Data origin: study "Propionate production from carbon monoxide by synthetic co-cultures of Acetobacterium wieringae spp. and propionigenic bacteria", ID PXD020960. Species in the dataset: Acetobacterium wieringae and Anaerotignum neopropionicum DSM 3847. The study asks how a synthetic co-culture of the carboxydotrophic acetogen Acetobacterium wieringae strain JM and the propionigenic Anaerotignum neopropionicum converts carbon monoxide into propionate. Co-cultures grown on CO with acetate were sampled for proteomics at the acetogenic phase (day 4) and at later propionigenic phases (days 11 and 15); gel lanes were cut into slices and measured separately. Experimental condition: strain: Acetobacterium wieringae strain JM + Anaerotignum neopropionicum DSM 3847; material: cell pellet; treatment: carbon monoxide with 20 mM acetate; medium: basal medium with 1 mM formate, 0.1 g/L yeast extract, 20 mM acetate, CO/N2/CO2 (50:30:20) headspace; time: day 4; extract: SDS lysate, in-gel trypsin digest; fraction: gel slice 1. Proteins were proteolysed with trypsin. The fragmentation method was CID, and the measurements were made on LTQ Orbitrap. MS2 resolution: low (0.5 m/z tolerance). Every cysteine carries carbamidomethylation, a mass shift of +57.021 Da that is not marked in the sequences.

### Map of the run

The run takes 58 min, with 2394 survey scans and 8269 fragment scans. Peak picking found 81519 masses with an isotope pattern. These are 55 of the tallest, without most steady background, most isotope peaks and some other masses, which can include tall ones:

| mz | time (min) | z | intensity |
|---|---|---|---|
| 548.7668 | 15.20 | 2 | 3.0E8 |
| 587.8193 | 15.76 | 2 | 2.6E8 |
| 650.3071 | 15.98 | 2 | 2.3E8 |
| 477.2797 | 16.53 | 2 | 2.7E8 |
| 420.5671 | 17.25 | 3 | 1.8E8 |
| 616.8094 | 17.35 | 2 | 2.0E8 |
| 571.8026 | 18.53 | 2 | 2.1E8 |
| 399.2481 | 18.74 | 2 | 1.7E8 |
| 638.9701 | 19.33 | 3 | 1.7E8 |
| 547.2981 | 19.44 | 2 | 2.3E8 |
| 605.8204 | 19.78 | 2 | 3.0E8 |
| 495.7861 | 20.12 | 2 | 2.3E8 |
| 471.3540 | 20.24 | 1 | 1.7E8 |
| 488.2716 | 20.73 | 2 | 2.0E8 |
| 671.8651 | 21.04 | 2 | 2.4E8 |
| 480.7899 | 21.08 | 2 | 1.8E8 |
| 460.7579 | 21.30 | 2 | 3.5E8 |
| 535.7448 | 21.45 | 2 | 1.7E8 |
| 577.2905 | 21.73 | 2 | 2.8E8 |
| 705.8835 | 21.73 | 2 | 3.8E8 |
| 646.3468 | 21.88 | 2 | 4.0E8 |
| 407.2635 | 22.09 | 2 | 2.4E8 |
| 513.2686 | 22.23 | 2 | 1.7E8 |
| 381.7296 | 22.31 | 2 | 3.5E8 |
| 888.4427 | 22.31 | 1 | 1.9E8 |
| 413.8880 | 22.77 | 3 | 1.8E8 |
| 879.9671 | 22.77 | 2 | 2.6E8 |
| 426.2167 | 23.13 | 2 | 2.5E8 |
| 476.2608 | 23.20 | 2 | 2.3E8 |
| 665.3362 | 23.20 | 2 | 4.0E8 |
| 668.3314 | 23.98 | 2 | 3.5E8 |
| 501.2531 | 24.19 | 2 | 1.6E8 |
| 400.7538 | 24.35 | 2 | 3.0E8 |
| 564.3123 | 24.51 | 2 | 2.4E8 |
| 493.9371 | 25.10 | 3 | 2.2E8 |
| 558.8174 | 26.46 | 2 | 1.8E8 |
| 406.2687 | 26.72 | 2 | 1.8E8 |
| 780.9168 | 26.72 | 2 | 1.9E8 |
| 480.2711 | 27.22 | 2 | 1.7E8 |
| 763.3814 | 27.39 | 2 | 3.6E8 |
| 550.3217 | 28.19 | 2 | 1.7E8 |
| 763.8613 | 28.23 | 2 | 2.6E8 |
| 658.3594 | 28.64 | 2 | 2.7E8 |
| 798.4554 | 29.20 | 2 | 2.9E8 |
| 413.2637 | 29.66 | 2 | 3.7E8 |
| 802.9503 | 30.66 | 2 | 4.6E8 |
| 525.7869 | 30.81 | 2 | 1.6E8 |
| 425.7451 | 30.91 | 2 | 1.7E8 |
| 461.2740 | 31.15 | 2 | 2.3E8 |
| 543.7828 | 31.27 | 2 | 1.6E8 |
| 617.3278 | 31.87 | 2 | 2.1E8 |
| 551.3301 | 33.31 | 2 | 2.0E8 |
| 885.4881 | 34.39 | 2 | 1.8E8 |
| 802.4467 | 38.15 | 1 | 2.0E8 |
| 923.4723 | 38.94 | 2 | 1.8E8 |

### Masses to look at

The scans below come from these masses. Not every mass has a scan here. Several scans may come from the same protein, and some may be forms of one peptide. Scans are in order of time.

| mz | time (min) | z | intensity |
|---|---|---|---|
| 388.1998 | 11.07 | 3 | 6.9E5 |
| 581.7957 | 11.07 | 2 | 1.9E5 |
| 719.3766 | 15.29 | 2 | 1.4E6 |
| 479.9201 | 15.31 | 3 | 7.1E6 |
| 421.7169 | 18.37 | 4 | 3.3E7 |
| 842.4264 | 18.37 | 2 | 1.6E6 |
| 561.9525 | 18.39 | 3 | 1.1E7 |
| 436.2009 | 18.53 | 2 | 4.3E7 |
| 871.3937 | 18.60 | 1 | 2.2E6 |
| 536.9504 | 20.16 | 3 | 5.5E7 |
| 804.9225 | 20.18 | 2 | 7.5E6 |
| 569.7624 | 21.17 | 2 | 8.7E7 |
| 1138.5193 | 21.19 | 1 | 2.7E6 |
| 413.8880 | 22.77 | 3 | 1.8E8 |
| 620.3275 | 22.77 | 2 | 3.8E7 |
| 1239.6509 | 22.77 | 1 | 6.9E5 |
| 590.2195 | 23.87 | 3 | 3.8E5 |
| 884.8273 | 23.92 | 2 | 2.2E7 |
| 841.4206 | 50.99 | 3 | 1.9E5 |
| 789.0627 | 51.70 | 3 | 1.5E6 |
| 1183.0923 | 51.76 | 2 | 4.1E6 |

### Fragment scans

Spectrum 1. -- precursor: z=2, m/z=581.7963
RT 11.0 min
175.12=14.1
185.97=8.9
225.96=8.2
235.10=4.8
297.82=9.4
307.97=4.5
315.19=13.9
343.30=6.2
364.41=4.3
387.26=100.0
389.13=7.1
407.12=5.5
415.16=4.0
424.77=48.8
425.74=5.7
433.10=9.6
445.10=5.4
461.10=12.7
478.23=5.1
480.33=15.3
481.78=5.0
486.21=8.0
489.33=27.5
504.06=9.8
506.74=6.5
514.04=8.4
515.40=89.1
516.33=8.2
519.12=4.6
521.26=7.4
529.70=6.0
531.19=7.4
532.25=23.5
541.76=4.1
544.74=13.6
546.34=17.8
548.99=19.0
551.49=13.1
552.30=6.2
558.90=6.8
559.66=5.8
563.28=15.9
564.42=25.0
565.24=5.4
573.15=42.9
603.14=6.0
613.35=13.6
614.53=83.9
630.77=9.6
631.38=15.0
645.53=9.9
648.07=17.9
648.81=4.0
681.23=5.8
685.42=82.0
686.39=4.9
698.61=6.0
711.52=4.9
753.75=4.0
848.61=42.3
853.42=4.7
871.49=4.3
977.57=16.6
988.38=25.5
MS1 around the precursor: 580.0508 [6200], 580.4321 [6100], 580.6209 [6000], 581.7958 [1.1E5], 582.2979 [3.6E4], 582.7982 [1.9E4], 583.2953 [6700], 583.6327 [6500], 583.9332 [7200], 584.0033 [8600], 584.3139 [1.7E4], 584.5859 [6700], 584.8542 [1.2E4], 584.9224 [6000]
Marked peaks: y1 +R at 175.12, y3 +PD at 387.26, y4 +K at 515.40, y5 +V at 614.53, y5++ at 307.97, y6 +A at 685.42, y6++ at 343.30, y7 +Y at 848.61, y7++ at 424.77, y8 +E at 977.57, y8++ at 489.33, y9++ +N at 546.34, b2 +AN at 185.97, b3 +E at 315.19, b4 +Y at 478.23, b9 at 988.38, b4-NH3 at 461.10, b5-H2O at 531.19, b5-NH3 at 532.25, b6-NH3 at 631.38, a5 at 521.26, parent-H2O++ at 573.15, y4 13C at 516.33, y6 13C at 686.39
Proposed peptide: ANEYAVKPDR
Estimated confidence: near certain
Other candidates: none found
Source protein: Molybdopterin-dependent oxidoreductase (FXB42_01835, A0A5D0WW32)

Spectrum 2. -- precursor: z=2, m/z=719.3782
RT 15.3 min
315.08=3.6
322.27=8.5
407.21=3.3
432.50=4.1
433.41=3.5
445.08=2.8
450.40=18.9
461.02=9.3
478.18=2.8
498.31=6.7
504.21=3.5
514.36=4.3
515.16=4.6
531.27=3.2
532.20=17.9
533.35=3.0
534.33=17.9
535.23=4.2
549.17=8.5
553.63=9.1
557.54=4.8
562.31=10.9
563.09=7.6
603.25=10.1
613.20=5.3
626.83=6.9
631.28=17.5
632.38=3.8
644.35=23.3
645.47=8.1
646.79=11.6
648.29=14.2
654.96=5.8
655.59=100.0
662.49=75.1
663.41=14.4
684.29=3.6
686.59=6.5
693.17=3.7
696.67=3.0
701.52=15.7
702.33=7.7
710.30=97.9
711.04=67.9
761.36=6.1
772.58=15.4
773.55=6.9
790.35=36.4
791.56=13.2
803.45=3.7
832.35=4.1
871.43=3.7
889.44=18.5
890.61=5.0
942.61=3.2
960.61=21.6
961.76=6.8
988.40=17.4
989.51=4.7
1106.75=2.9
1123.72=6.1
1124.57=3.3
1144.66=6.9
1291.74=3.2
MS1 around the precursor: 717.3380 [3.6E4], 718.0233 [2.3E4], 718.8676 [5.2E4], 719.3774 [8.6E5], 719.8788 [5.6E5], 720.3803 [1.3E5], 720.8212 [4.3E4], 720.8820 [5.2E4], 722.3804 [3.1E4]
Relative to scan 1, the neutral mass is about 275.16 Da heavier. Recurring here: scan 1's b3, b4 and b9. Shifted by that mass: scan 1's y1 to 450.40 (y3 here), y3 to 662.49 (y5 here), y4 to 790.35 (y6 here), y5 to 889.44 (y7 here), y6 to 960.61 (y8 here).
Marked peaks: y3 +RFK at 450.40, y5 +PD at 662.49, y6 +K at 790.35, y7 +V at 889.44, y8 +A at 960.61, y9 +Y at 1123.72, y9++ at 562.31, y10++ +E at 626.83, b3 +ANE at 315.08, b4 +Y at 478.18, b5 +A at 549.17, b6 +V at 648.29, b9 +KPD at 988.40, b10 +R at 1144.66, b11 +F at 1291.74, y5-H2O at 644.35, y7-H2O at 871.43, y8-H2O at 942.61, b4-NH3 at 461.02, b5-H2O at 531.27, b5-NH3 at 532.20, b6-NH3 at 631.28, parent-H2O++ at 710.30, b5-NH3 13C at 533.35, b6-NH3 13C at 632.38, y5-H2O 13C at 645.47, y5 13C at 663.41, y7 13C at 890.61, y8 13C at 961.76, b9 13C at 989.51, y9 13C at 1124.57
Proposed peptide: ANEYAVKPDRFK
Estimated confidence: near certain
Other candidates: none found
Source protein: Molybdopterin-dependent oxidoreductase (FXB42_01835, A0A5D0WW32)

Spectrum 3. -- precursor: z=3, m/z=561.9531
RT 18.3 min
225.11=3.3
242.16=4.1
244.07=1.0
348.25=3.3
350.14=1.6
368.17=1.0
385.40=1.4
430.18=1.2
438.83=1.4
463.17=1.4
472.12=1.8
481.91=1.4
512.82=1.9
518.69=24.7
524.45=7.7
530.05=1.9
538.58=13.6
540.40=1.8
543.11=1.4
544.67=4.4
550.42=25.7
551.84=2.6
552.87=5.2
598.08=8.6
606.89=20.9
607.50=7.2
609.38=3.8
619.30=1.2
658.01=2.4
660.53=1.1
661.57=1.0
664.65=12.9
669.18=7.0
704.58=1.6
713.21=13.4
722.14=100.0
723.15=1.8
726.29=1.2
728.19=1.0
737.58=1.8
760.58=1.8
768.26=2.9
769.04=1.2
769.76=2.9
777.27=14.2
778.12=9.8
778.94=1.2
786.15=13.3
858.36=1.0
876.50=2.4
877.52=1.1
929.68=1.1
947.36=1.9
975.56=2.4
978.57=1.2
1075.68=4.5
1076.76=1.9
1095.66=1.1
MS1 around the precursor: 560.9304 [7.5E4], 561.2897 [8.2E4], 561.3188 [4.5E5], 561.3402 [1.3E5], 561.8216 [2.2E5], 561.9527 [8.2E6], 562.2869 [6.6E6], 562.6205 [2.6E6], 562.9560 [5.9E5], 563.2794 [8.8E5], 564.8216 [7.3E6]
Marked peaks: y3 +NSK at 348.25, y9 at 1075.68, y9++ at 538.58, y10++ +H at 606.89, y11++ +D at 664.65, y12++ +D at 722.14, y13++ +Q at 786.15, b2 +IQ at 242.16, b5 +DDH at 609.38, b11++ at 669.18, b13++ +NS at 769.76, y10-H2O++ at 598.08, y12-H2O++ at 713.21, b2-NH3 at 225.11, y13-H2O+++ or y13-NH3+++ at 518.69, y13-H2O++ or y13-NH3++ at 777.27, y9 13C at 1076.76
Proposed peptide: IQDDHPFVIRDNSK
Estimated confidence: near certain
Other candidates: none found
Source protein: Molybdopterin-dependent oxidoreductase (FXB42_01835, A0A5D0WW32)

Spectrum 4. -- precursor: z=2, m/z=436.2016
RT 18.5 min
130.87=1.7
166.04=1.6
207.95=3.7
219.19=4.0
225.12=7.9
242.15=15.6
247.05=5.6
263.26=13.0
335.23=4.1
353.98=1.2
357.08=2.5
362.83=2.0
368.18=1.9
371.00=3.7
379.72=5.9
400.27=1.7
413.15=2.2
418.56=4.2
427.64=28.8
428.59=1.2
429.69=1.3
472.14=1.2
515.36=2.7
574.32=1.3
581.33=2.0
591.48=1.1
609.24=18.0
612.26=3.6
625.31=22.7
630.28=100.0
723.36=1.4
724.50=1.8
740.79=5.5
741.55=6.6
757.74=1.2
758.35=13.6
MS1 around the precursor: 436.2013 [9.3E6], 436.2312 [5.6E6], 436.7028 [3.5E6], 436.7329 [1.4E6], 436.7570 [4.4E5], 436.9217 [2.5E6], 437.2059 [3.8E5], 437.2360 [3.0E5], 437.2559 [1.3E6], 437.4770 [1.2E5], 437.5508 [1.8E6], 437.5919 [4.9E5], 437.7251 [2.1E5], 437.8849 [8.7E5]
Against scan 3, this peptide measures about 812.45 Da lighter. The peaks in common include scan 3's b2 and b5. Moved by the same mass, divided by the ion's charge: that scan's y9 to 263.26 (y2 here), y13++ to 379.72 (y6++ here).
Marked peaks: y2 +PF at 263.26, y3 +H at 400.27, y4 +D at 515.36, y5 +D at 630.28, y6 +Q at 758.35, y6++ at 379.72, b2 +IQ at 242.15, b3 +D at 357.08, b5 +DH at 609.24, y5-H2O at 612.26, b2-NH3 at 225.12
Proposed peptide: IQDDHPF
Estimated confidence: near certain
Other candidates: none found
Source protein: Molybdopterin-dependent oxidoreductase (FXB42_01835, A0A5D0WW32)

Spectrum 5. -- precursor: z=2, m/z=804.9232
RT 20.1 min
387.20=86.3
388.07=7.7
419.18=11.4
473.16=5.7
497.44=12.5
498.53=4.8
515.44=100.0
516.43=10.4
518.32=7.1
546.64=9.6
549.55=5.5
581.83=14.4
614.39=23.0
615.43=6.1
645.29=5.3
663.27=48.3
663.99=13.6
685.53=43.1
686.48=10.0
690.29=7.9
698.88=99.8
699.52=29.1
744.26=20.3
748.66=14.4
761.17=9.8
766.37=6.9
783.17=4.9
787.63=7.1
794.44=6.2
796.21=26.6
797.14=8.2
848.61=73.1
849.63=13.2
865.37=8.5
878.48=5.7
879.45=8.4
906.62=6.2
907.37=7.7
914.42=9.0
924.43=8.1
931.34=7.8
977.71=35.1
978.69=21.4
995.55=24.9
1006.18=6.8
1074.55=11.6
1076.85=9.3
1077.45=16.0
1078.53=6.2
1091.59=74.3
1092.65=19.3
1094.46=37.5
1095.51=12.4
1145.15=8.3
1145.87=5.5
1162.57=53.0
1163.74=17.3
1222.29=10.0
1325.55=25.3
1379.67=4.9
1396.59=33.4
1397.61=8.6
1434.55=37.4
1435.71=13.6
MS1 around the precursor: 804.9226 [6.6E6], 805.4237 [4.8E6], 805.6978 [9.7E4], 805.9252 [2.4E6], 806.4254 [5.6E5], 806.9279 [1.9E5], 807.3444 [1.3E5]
Compared with scan 1, this peptide measures about 446.25 Da heavier. The peaks in common include scan 1's y3, y4, y6, y7, y8 and y9++. Moved by the same mass: that scan's b3 to 761.17 (b7 here), b4 to 924.43 (b8 here), b9 to 1434.55 (b13 here).
Marked peaks: y3 +PDR at 387.20, y4 +K at 515.44, y6 +AV at 685.53, y7 +Y at 848.61, y8 +E at 977.71, y9 +N at 1091.59, y9++ at 546.64, y10 +A at 1162.57, y10++ at 581.83, y11 +Y at 1325.55, y11++ at 663.27, y12 +A at 1396.59, y12++ at 698.88, y13++ +V at 748.66, b5 at 518.32, b7 +NE at 761.17, b8 +Y at 924.43, b9 +A at 995.55, b10 +V at 1094.46, b13 +KPD at 1434.55, y4-H2O at 497.44, y9-NH3 at 1074.55, y12-NH3 at 1379.67, b7-NH3 at 744.26, b8-H2O at 906.62, b8-NH3 at 907.37, b10-NH3 at 1077.45, a4 at 419.18, y5 or b6-H2O at 614.39, parent-H2O++ at 796.21, y3 13C at 388.07, y4-H2O 13C at 498.53, y4 13C at 516.43, y6 13C at 686.48, y7 13C at 849.63, y8 13C at 978.69, b10-NH3 13C at 1078.53, y9 13C at 1092.65, b10 13C at 1095.51, y10 13C at 1163.74, y12 13C at 1397.61, b13 13C at 1435.71
Proposed peptide: LVAYANEYAVKPDR
Estimated confidence: near certain
Other candidates: none found
Source protein: Molybdopterin-dependent oxidoreductase (FXB42_01835, A0A5D0WW32)

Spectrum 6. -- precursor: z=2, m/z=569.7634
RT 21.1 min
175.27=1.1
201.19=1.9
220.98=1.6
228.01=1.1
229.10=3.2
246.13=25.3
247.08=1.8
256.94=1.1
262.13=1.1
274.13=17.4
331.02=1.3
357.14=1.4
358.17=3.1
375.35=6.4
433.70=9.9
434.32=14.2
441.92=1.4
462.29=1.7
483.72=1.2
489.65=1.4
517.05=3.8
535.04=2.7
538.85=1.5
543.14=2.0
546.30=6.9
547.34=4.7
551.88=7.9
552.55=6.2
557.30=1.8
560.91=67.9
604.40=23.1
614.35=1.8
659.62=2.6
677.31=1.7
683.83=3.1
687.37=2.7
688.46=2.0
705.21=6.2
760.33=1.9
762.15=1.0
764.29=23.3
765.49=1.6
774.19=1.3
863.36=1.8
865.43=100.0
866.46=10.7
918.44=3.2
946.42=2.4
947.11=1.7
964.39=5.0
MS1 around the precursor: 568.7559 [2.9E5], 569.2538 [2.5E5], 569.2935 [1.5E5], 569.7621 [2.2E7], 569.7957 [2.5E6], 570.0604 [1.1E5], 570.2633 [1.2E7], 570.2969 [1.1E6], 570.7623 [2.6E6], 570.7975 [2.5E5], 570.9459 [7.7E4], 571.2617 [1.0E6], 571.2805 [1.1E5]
Marked peaks: y3 +CVR at 434.32, y5 +GL at 604.40, y6 +C at 764.29, y7 +T at 865.43, y7++ at 433.70, b3 +CIT at 375.35, b4 +C at 535.04, b6 +GL at 705.21, b8 +CV at 964.39, b3-NH3 at 358.17, b4-H2O at 517.05, b6-H2O at 687.37, b8-H2O at 946.42, a2 at 246.13, b2 or y2 at 274.13, parent-H2O++ at 560.91, y7 13C at 866.46
Proposed peptide: CITCGLCVR
Estimated confidence: near certain
Other candidates: none found
Source protein: Molybdopterin-dependent oxidoreductase (FXB42_01835, A0A5D0WW32)

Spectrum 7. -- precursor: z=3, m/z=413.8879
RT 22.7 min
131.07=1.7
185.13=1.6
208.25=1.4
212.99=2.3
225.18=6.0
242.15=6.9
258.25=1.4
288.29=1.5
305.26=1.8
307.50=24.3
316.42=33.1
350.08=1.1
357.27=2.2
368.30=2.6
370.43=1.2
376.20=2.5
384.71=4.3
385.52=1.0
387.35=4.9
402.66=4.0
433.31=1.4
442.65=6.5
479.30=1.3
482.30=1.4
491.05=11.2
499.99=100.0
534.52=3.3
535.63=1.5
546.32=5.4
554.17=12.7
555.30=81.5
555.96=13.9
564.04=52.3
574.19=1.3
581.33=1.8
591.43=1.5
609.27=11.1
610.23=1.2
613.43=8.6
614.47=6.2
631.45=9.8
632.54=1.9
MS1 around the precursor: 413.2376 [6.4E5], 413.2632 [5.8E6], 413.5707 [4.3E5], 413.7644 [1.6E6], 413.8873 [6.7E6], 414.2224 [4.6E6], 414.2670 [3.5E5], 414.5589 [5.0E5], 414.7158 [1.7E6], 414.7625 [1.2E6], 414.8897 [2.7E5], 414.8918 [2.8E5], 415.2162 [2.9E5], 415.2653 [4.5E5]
Compared with scan 4, this peptide measures about 368.25 Da heavier. The peaks in common include scan 4's b2, b3 and b5. Moved by the same mass, divided by the ion's charge: scan 4's y2 to 631.45 (y5 here), y6++ to 564.04 (y9++ here).
Marked peaks: y3 +VIR at 387.35, y4 +F at 534.52, y5 +P at 631.45, y5++ at 316.42, y6++ +H at 384.71, y8++ +DD at 499.99, y9++ +Q at 564.04, b2 +IQ at 242.15, b3 +D at 357.27, b5 +DH at 609.27, y8-H2O++ at 491.05, b2-NH3 at 225.18, y4 13C at 535.63, b5 13C at 610.23, y5 13C at 632.54
Proposed peptide: IQDDHPFVIR
Estimated confidence: near certain
Other candidates: none found
Source protein: Molybdopterin-dependent oxidoreductase (FXB42_01835, A0A5D0WW32)

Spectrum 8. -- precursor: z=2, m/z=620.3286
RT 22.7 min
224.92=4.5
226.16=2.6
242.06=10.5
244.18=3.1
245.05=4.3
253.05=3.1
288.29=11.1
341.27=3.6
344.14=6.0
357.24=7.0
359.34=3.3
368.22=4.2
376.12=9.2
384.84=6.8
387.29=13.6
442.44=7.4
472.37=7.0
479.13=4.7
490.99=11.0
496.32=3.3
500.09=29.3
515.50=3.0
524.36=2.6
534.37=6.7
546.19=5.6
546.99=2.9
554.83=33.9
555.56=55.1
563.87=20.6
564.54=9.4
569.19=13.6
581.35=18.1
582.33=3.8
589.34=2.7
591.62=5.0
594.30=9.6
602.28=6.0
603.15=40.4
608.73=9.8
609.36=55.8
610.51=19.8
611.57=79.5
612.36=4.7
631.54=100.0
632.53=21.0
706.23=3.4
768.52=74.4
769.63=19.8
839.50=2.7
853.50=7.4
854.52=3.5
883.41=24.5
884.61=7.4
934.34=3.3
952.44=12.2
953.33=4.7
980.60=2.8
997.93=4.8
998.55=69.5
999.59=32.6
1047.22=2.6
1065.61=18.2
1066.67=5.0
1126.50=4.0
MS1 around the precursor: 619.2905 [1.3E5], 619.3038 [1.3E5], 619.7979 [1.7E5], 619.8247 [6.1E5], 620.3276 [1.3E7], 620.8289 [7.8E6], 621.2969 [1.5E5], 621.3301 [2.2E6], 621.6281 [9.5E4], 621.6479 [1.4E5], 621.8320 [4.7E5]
The same neutral mass as scan 7, in a different charge state and at about the same time. Recurring here: that scan's b3, b5, y3, y4, y5, y6++, y8++ and y9++.
Marked peaks: y2 +IR at 288.29, y3 +V at 387.29, y4 +F at 534.37, y5 +P at 631.54, y6 +H at 768.52, y6++ at 384.84, y7 +D at 883.41, y7++ at 442.44, y8 +D at 998.55, y8++ at 500.09, y9++ +Q at 563.87, b2 +IQ at 242.06, b3 +D at 357.24, b4 +D at 472.37, b5 +H at 609.36, b6 +P at 706.23, b7 +F at 853.50, b8 +V at 952.44, b9 +I at 1065.61, y8-H2O at 980.60, y8-H2O++ at 490.99, y9-H2O++ at 554.83, a5 at 581.35, parent-H2O++ at 611.57, b5 13C at 610.51, y5 13C at 632.53, y6 13C at 769.63, b7 13C at 854.52, y7 13C at 884.61, b8 13C at 953.33, y8 13C at 999.59, b9 13C at 1066.67
Proposed peptide: IQDDHPFVIR
Estimated confidence: near certain
Other candidates: none found
Source protein: Molybdopterin-dependent oxidoreductase (FXB42_01835, A0A5D0WW32)

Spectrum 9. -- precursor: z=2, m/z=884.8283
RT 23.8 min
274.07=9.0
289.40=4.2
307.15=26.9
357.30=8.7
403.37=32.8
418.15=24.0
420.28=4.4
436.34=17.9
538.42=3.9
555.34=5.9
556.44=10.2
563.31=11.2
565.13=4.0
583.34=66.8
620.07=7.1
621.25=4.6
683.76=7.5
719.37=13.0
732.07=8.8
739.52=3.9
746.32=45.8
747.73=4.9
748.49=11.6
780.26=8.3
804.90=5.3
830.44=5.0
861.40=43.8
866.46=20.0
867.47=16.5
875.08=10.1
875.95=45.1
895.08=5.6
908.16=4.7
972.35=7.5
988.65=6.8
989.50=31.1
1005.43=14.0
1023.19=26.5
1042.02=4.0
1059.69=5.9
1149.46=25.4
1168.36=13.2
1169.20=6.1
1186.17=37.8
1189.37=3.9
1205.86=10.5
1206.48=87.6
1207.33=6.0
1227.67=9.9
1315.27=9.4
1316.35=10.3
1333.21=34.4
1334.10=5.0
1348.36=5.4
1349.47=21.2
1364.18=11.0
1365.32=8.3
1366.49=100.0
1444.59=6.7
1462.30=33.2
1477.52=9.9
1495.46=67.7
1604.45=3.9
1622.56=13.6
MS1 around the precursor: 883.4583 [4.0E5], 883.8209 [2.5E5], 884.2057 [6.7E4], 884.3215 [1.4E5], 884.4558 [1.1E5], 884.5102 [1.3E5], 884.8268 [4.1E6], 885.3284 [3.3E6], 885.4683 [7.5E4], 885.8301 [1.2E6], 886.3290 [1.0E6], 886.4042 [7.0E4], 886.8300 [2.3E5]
Marked peaks: y2 +CK at 307.15, y3 +E at 436.34, y4 +F at 583.34, y5 +Y at 746.32, y6 +D at 861.40, y7 +Q at 989.50, y8 +C at 1149.46, y9 +G at 1206.48, y10 +C at 1366.49, y10++ at 683.76, y11 +E at 1495.46, y11++ at 748.49, y12++ +L at 804.90, b2 +CL at 274.07, b3 +E at 403.37, b4 +C at 563.31, b5 +G at 620.07, b6 +C at 780.26, b7 +Q at 908.16, b8 +D at 1023.19, b9 +Y at 1186.17, b10 +F at 1333.21, b11 +E at 1462.30, b12 +C at 1622.56, y3-H2O at 418.15, y4-H2O at 565.13, y7-NH3 at 972.35, y9-NH3 at 1189.37, y10-H2O at 1348.36, y10-NH3 at 1349.47, y11-H2O at 1477.52, b8-H2O at 1005.43, b9-H2O at 1168.36, b10-H2O at 1315.27, b10-NH3 at 1316.35, b11-H2O at 1444.59, b12-H2O at 1604.45, parent-H2O++ at 875.95, b9-H2O 13C at 1169.20, y9 13C at 1207.33, b10 13C at 1334.10
Proposed peptide: CLECGCQDYFECK
Estimated confidence: near certain
Other candidates: none found
Source protein: Molybdopterin-dependent oxidoreductase (FXB42_01835, A0A5D0WW32)

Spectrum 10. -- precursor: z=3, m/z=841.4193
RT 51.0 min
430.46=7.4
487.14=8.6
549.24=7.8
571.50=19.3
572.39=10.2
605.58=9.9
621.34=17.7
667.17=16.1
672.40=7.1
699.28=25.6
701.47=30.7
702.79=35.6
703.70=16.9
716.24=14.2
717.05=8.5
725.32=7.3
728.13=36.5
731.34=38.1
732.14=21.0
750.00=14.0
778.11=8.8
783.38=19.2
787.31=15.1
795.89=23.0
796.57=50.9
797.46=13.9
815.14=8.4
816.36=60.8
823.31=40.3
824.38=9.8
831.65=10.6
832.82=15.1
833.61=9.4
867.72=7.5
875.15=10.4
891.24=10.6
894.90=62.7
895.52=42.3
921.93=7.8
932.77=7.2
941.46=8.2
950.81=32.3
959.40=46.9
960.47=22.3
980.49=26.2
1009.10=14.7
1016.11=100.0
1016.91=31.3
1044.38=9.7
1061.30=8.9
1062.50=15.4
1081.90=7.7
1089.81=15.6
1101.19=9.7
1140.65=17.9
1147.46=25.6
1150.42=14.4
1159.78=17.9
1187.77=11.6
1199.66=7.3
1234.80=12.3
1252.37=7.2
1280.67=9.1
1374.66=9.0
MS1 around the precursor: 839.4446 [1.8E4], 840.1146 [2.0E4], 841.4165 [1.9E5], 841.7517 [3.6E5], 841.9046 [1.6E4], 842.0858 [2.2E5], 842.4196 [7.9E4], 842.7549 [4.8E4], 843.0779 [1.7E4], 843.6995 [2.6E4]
Marked peaks: y10 at 1140.65, y11++ +T at 621.34, y12++ +Y at 702.79, y14++ +EG at 795.89, y16++ +VV at 894.90, y17++ +E at 959.40, y18++ +L at 1016.11, y19++ +F at 1089.81, y20++ +N[+0.9840] at 1147.46, b9 at 1061.30, b6-H2O at 716.24, b7-NH3 at 816.36, b9-NH3 at 1044.38, y6 or y13++ at 731.34, b6-H2O 13C at 717.05
Proposed peptide: NDN[+0.9840]FLEVVEGYTPLQAVEEAKR
Estimated confidence: toss-up
Other candidates: N[+0.9840]DNFLEVVEGYTPLQAVEEAKR [toss-up]
Source protein: Molybdopterin-dependent oxidoreductase (FXB42_01835, A0A5D0WW32)

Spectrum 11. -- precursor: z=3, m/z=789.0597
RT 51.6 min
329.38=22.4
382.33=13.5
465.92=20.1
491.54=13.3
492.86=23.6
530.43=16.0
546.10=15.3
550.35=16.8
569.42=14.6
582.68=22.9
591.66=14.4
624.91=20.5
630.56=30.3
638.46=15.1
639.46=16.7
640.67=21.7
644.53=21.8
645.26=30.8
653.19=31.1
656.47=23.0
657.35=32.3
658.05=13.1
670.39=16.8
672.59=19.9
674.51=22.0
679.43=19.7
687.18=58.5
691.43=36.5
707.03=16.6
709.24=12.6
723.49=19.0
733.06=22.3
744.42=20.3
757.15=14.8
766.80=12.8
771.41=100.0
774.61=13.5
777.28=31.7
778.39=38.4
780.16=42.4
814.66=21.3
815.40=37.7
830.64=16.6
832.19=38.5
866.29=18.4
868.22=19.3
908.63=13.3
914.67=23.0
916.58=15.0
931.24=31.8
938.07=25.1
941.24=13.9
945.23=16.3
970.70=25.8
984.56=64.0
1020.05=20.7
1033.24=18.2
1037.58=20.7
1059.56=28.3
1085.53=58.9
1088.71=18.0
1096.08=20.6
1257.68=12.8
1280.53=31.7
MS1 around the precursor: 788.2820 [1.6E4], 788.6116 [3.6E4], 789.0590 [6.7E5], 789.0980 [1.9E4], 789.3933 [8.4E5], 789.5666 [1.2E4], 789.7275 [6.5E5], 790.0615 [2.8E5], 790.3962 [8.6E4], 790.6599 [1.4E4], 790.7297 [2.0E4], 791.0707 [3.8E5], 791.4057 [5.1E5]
Marked peaks: y9 at 984.56, y9++ at 492.86, y10 +T at 1085.53, y11++ +Y at 624.91, y12++ +G at 653.19, y17++ at 938.07, b6 at 733.06, b7 +V at 832.19, b8 +V at 931.24, b11 +EGY at 1280.53, b11++ at 640.67, b12++ +T at 691.43, b17++ at 945.23, b10-H2O++ at 550.35
Proposed peptide: NDNFLEVVEGYTPLQAVEEAK
Estimated confidence: very likely
Other candidates: none found
Source protein: Molybdopterin-dependent oxidoreductase (FXB42_01835, A0A5D0WW32)

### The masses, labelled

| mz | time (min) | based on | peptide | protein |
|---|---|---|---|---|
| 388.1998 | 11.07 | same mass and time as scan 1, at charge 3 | ANEYAVKPDR | Molybdopterin-dependent oxidoreductase (A0A5D0WW32) |
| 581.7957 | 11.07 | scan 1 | ANEYAVKPDR | Molybdopterin-dependent oxidoreductase (A0A5D0WW32) |
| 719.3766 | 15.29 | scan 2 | ANEYAVKPDRFK | Molybdopterin-dependent oxidoreductase (A0A5D0WW32) |
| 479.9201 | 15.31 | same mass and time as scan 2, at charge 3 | ANEYAVKPDRFK | Molybdopterin-dependent oxidoreductase (A0A5D0WW32) |
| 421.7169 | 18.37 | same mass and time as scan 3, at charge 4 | IQDDHPFVIRDNSK | Molybdopterin-dependent oxidoreductase (A0A5D0WW32) |
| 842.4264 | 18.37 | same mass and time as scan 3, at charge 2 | IQDDHPFVIRDNSK | Molybdopterin-dependent oxidoreductase (A0A5D0WW32) |
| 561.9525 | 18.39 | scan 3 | IQDDHPFVIRDNSK | Molybdopterin-dependent oxidoreductase (A0A5D0WW32) |
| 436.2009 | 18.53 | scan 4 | IQDDHPF | Molybdopterin-dependent oxidoreductase (A0A5D0WW32) |
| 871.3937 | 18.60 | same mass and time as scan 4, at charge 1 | IQDDHPF | Molybdopterin-dependent oxidoreductase (A0A5D0WW32) |
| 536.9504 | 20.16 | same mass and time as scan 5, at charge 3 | LVAYANEYAVKPDR | Molybdopterin-dependent oxidoreductase (A0A5D0WW32) |
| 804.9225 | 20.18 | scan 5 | LVAYANEYAVKPDR | Molybdopterin-dependent oxidoreductase (A0A5D0WW32) |
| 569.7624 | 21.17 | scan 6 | CITCGLCVR | Molybdopterin-dependent oxidoreductase (A0A5D0WW32) |
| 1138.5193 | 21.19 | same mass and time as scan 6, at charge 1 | CITCGLCVR | Molybdopterin-dependent oxidoreductase (A0A5D0WW32) |
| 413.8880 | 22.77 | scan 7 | IQDDHPFVIR | Molybdopterin-dependent oxidoreductase (A0A5D0WW32) |
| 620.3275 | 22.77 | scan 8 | IQDDHPFVIR | Molybdopterin-dependent oxidoreductase (A0A5D0WW32) |
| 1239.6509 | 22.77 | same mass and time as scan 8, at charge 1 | IQDDHPFVIR | Molybdopterin-dependent oxidoreductase (A0A5D0WW32) |
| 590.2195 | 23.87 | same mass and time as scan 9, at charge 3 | CLECGCQDYFECK | Molybdopterin-dependent oxidoreductase (A0A5D0WW32) |
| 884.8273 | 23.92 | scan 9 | CLECGCQDYFECK | Molybdopterin-dependent oxidoreductase (A0A5D0WW32) |
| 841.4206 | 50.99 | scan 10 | NDN[+0.9840]FLEVVEGYTPLQAVEEAKR (site uncertain) | Molybdopterin-dependent oxidoreductase (A0A5D0WW32) |
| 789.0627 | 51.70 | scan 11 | NDNFLEVVEGYTPLQAVEEAK | Molybdopterin-dependent oxidoreductase (A0A5D0WW32) |
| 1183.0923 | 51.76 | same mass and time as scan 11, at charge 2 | NDNFLEVVEGYTPLQAVEEAK | Molybdopterin-dependent oxidoreductase (A0A5D0WW32) |

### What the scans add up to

- Scans 1, 2, 3, 4, 5, 6, 7, 8, 9, 10 and 11: 10 peptides of Molybdopterin-dependent oxidoreductase (FXB42_01835, A0A5D0WW32). These scans cover residues 546-596 and 604-626 of its 1171 residues.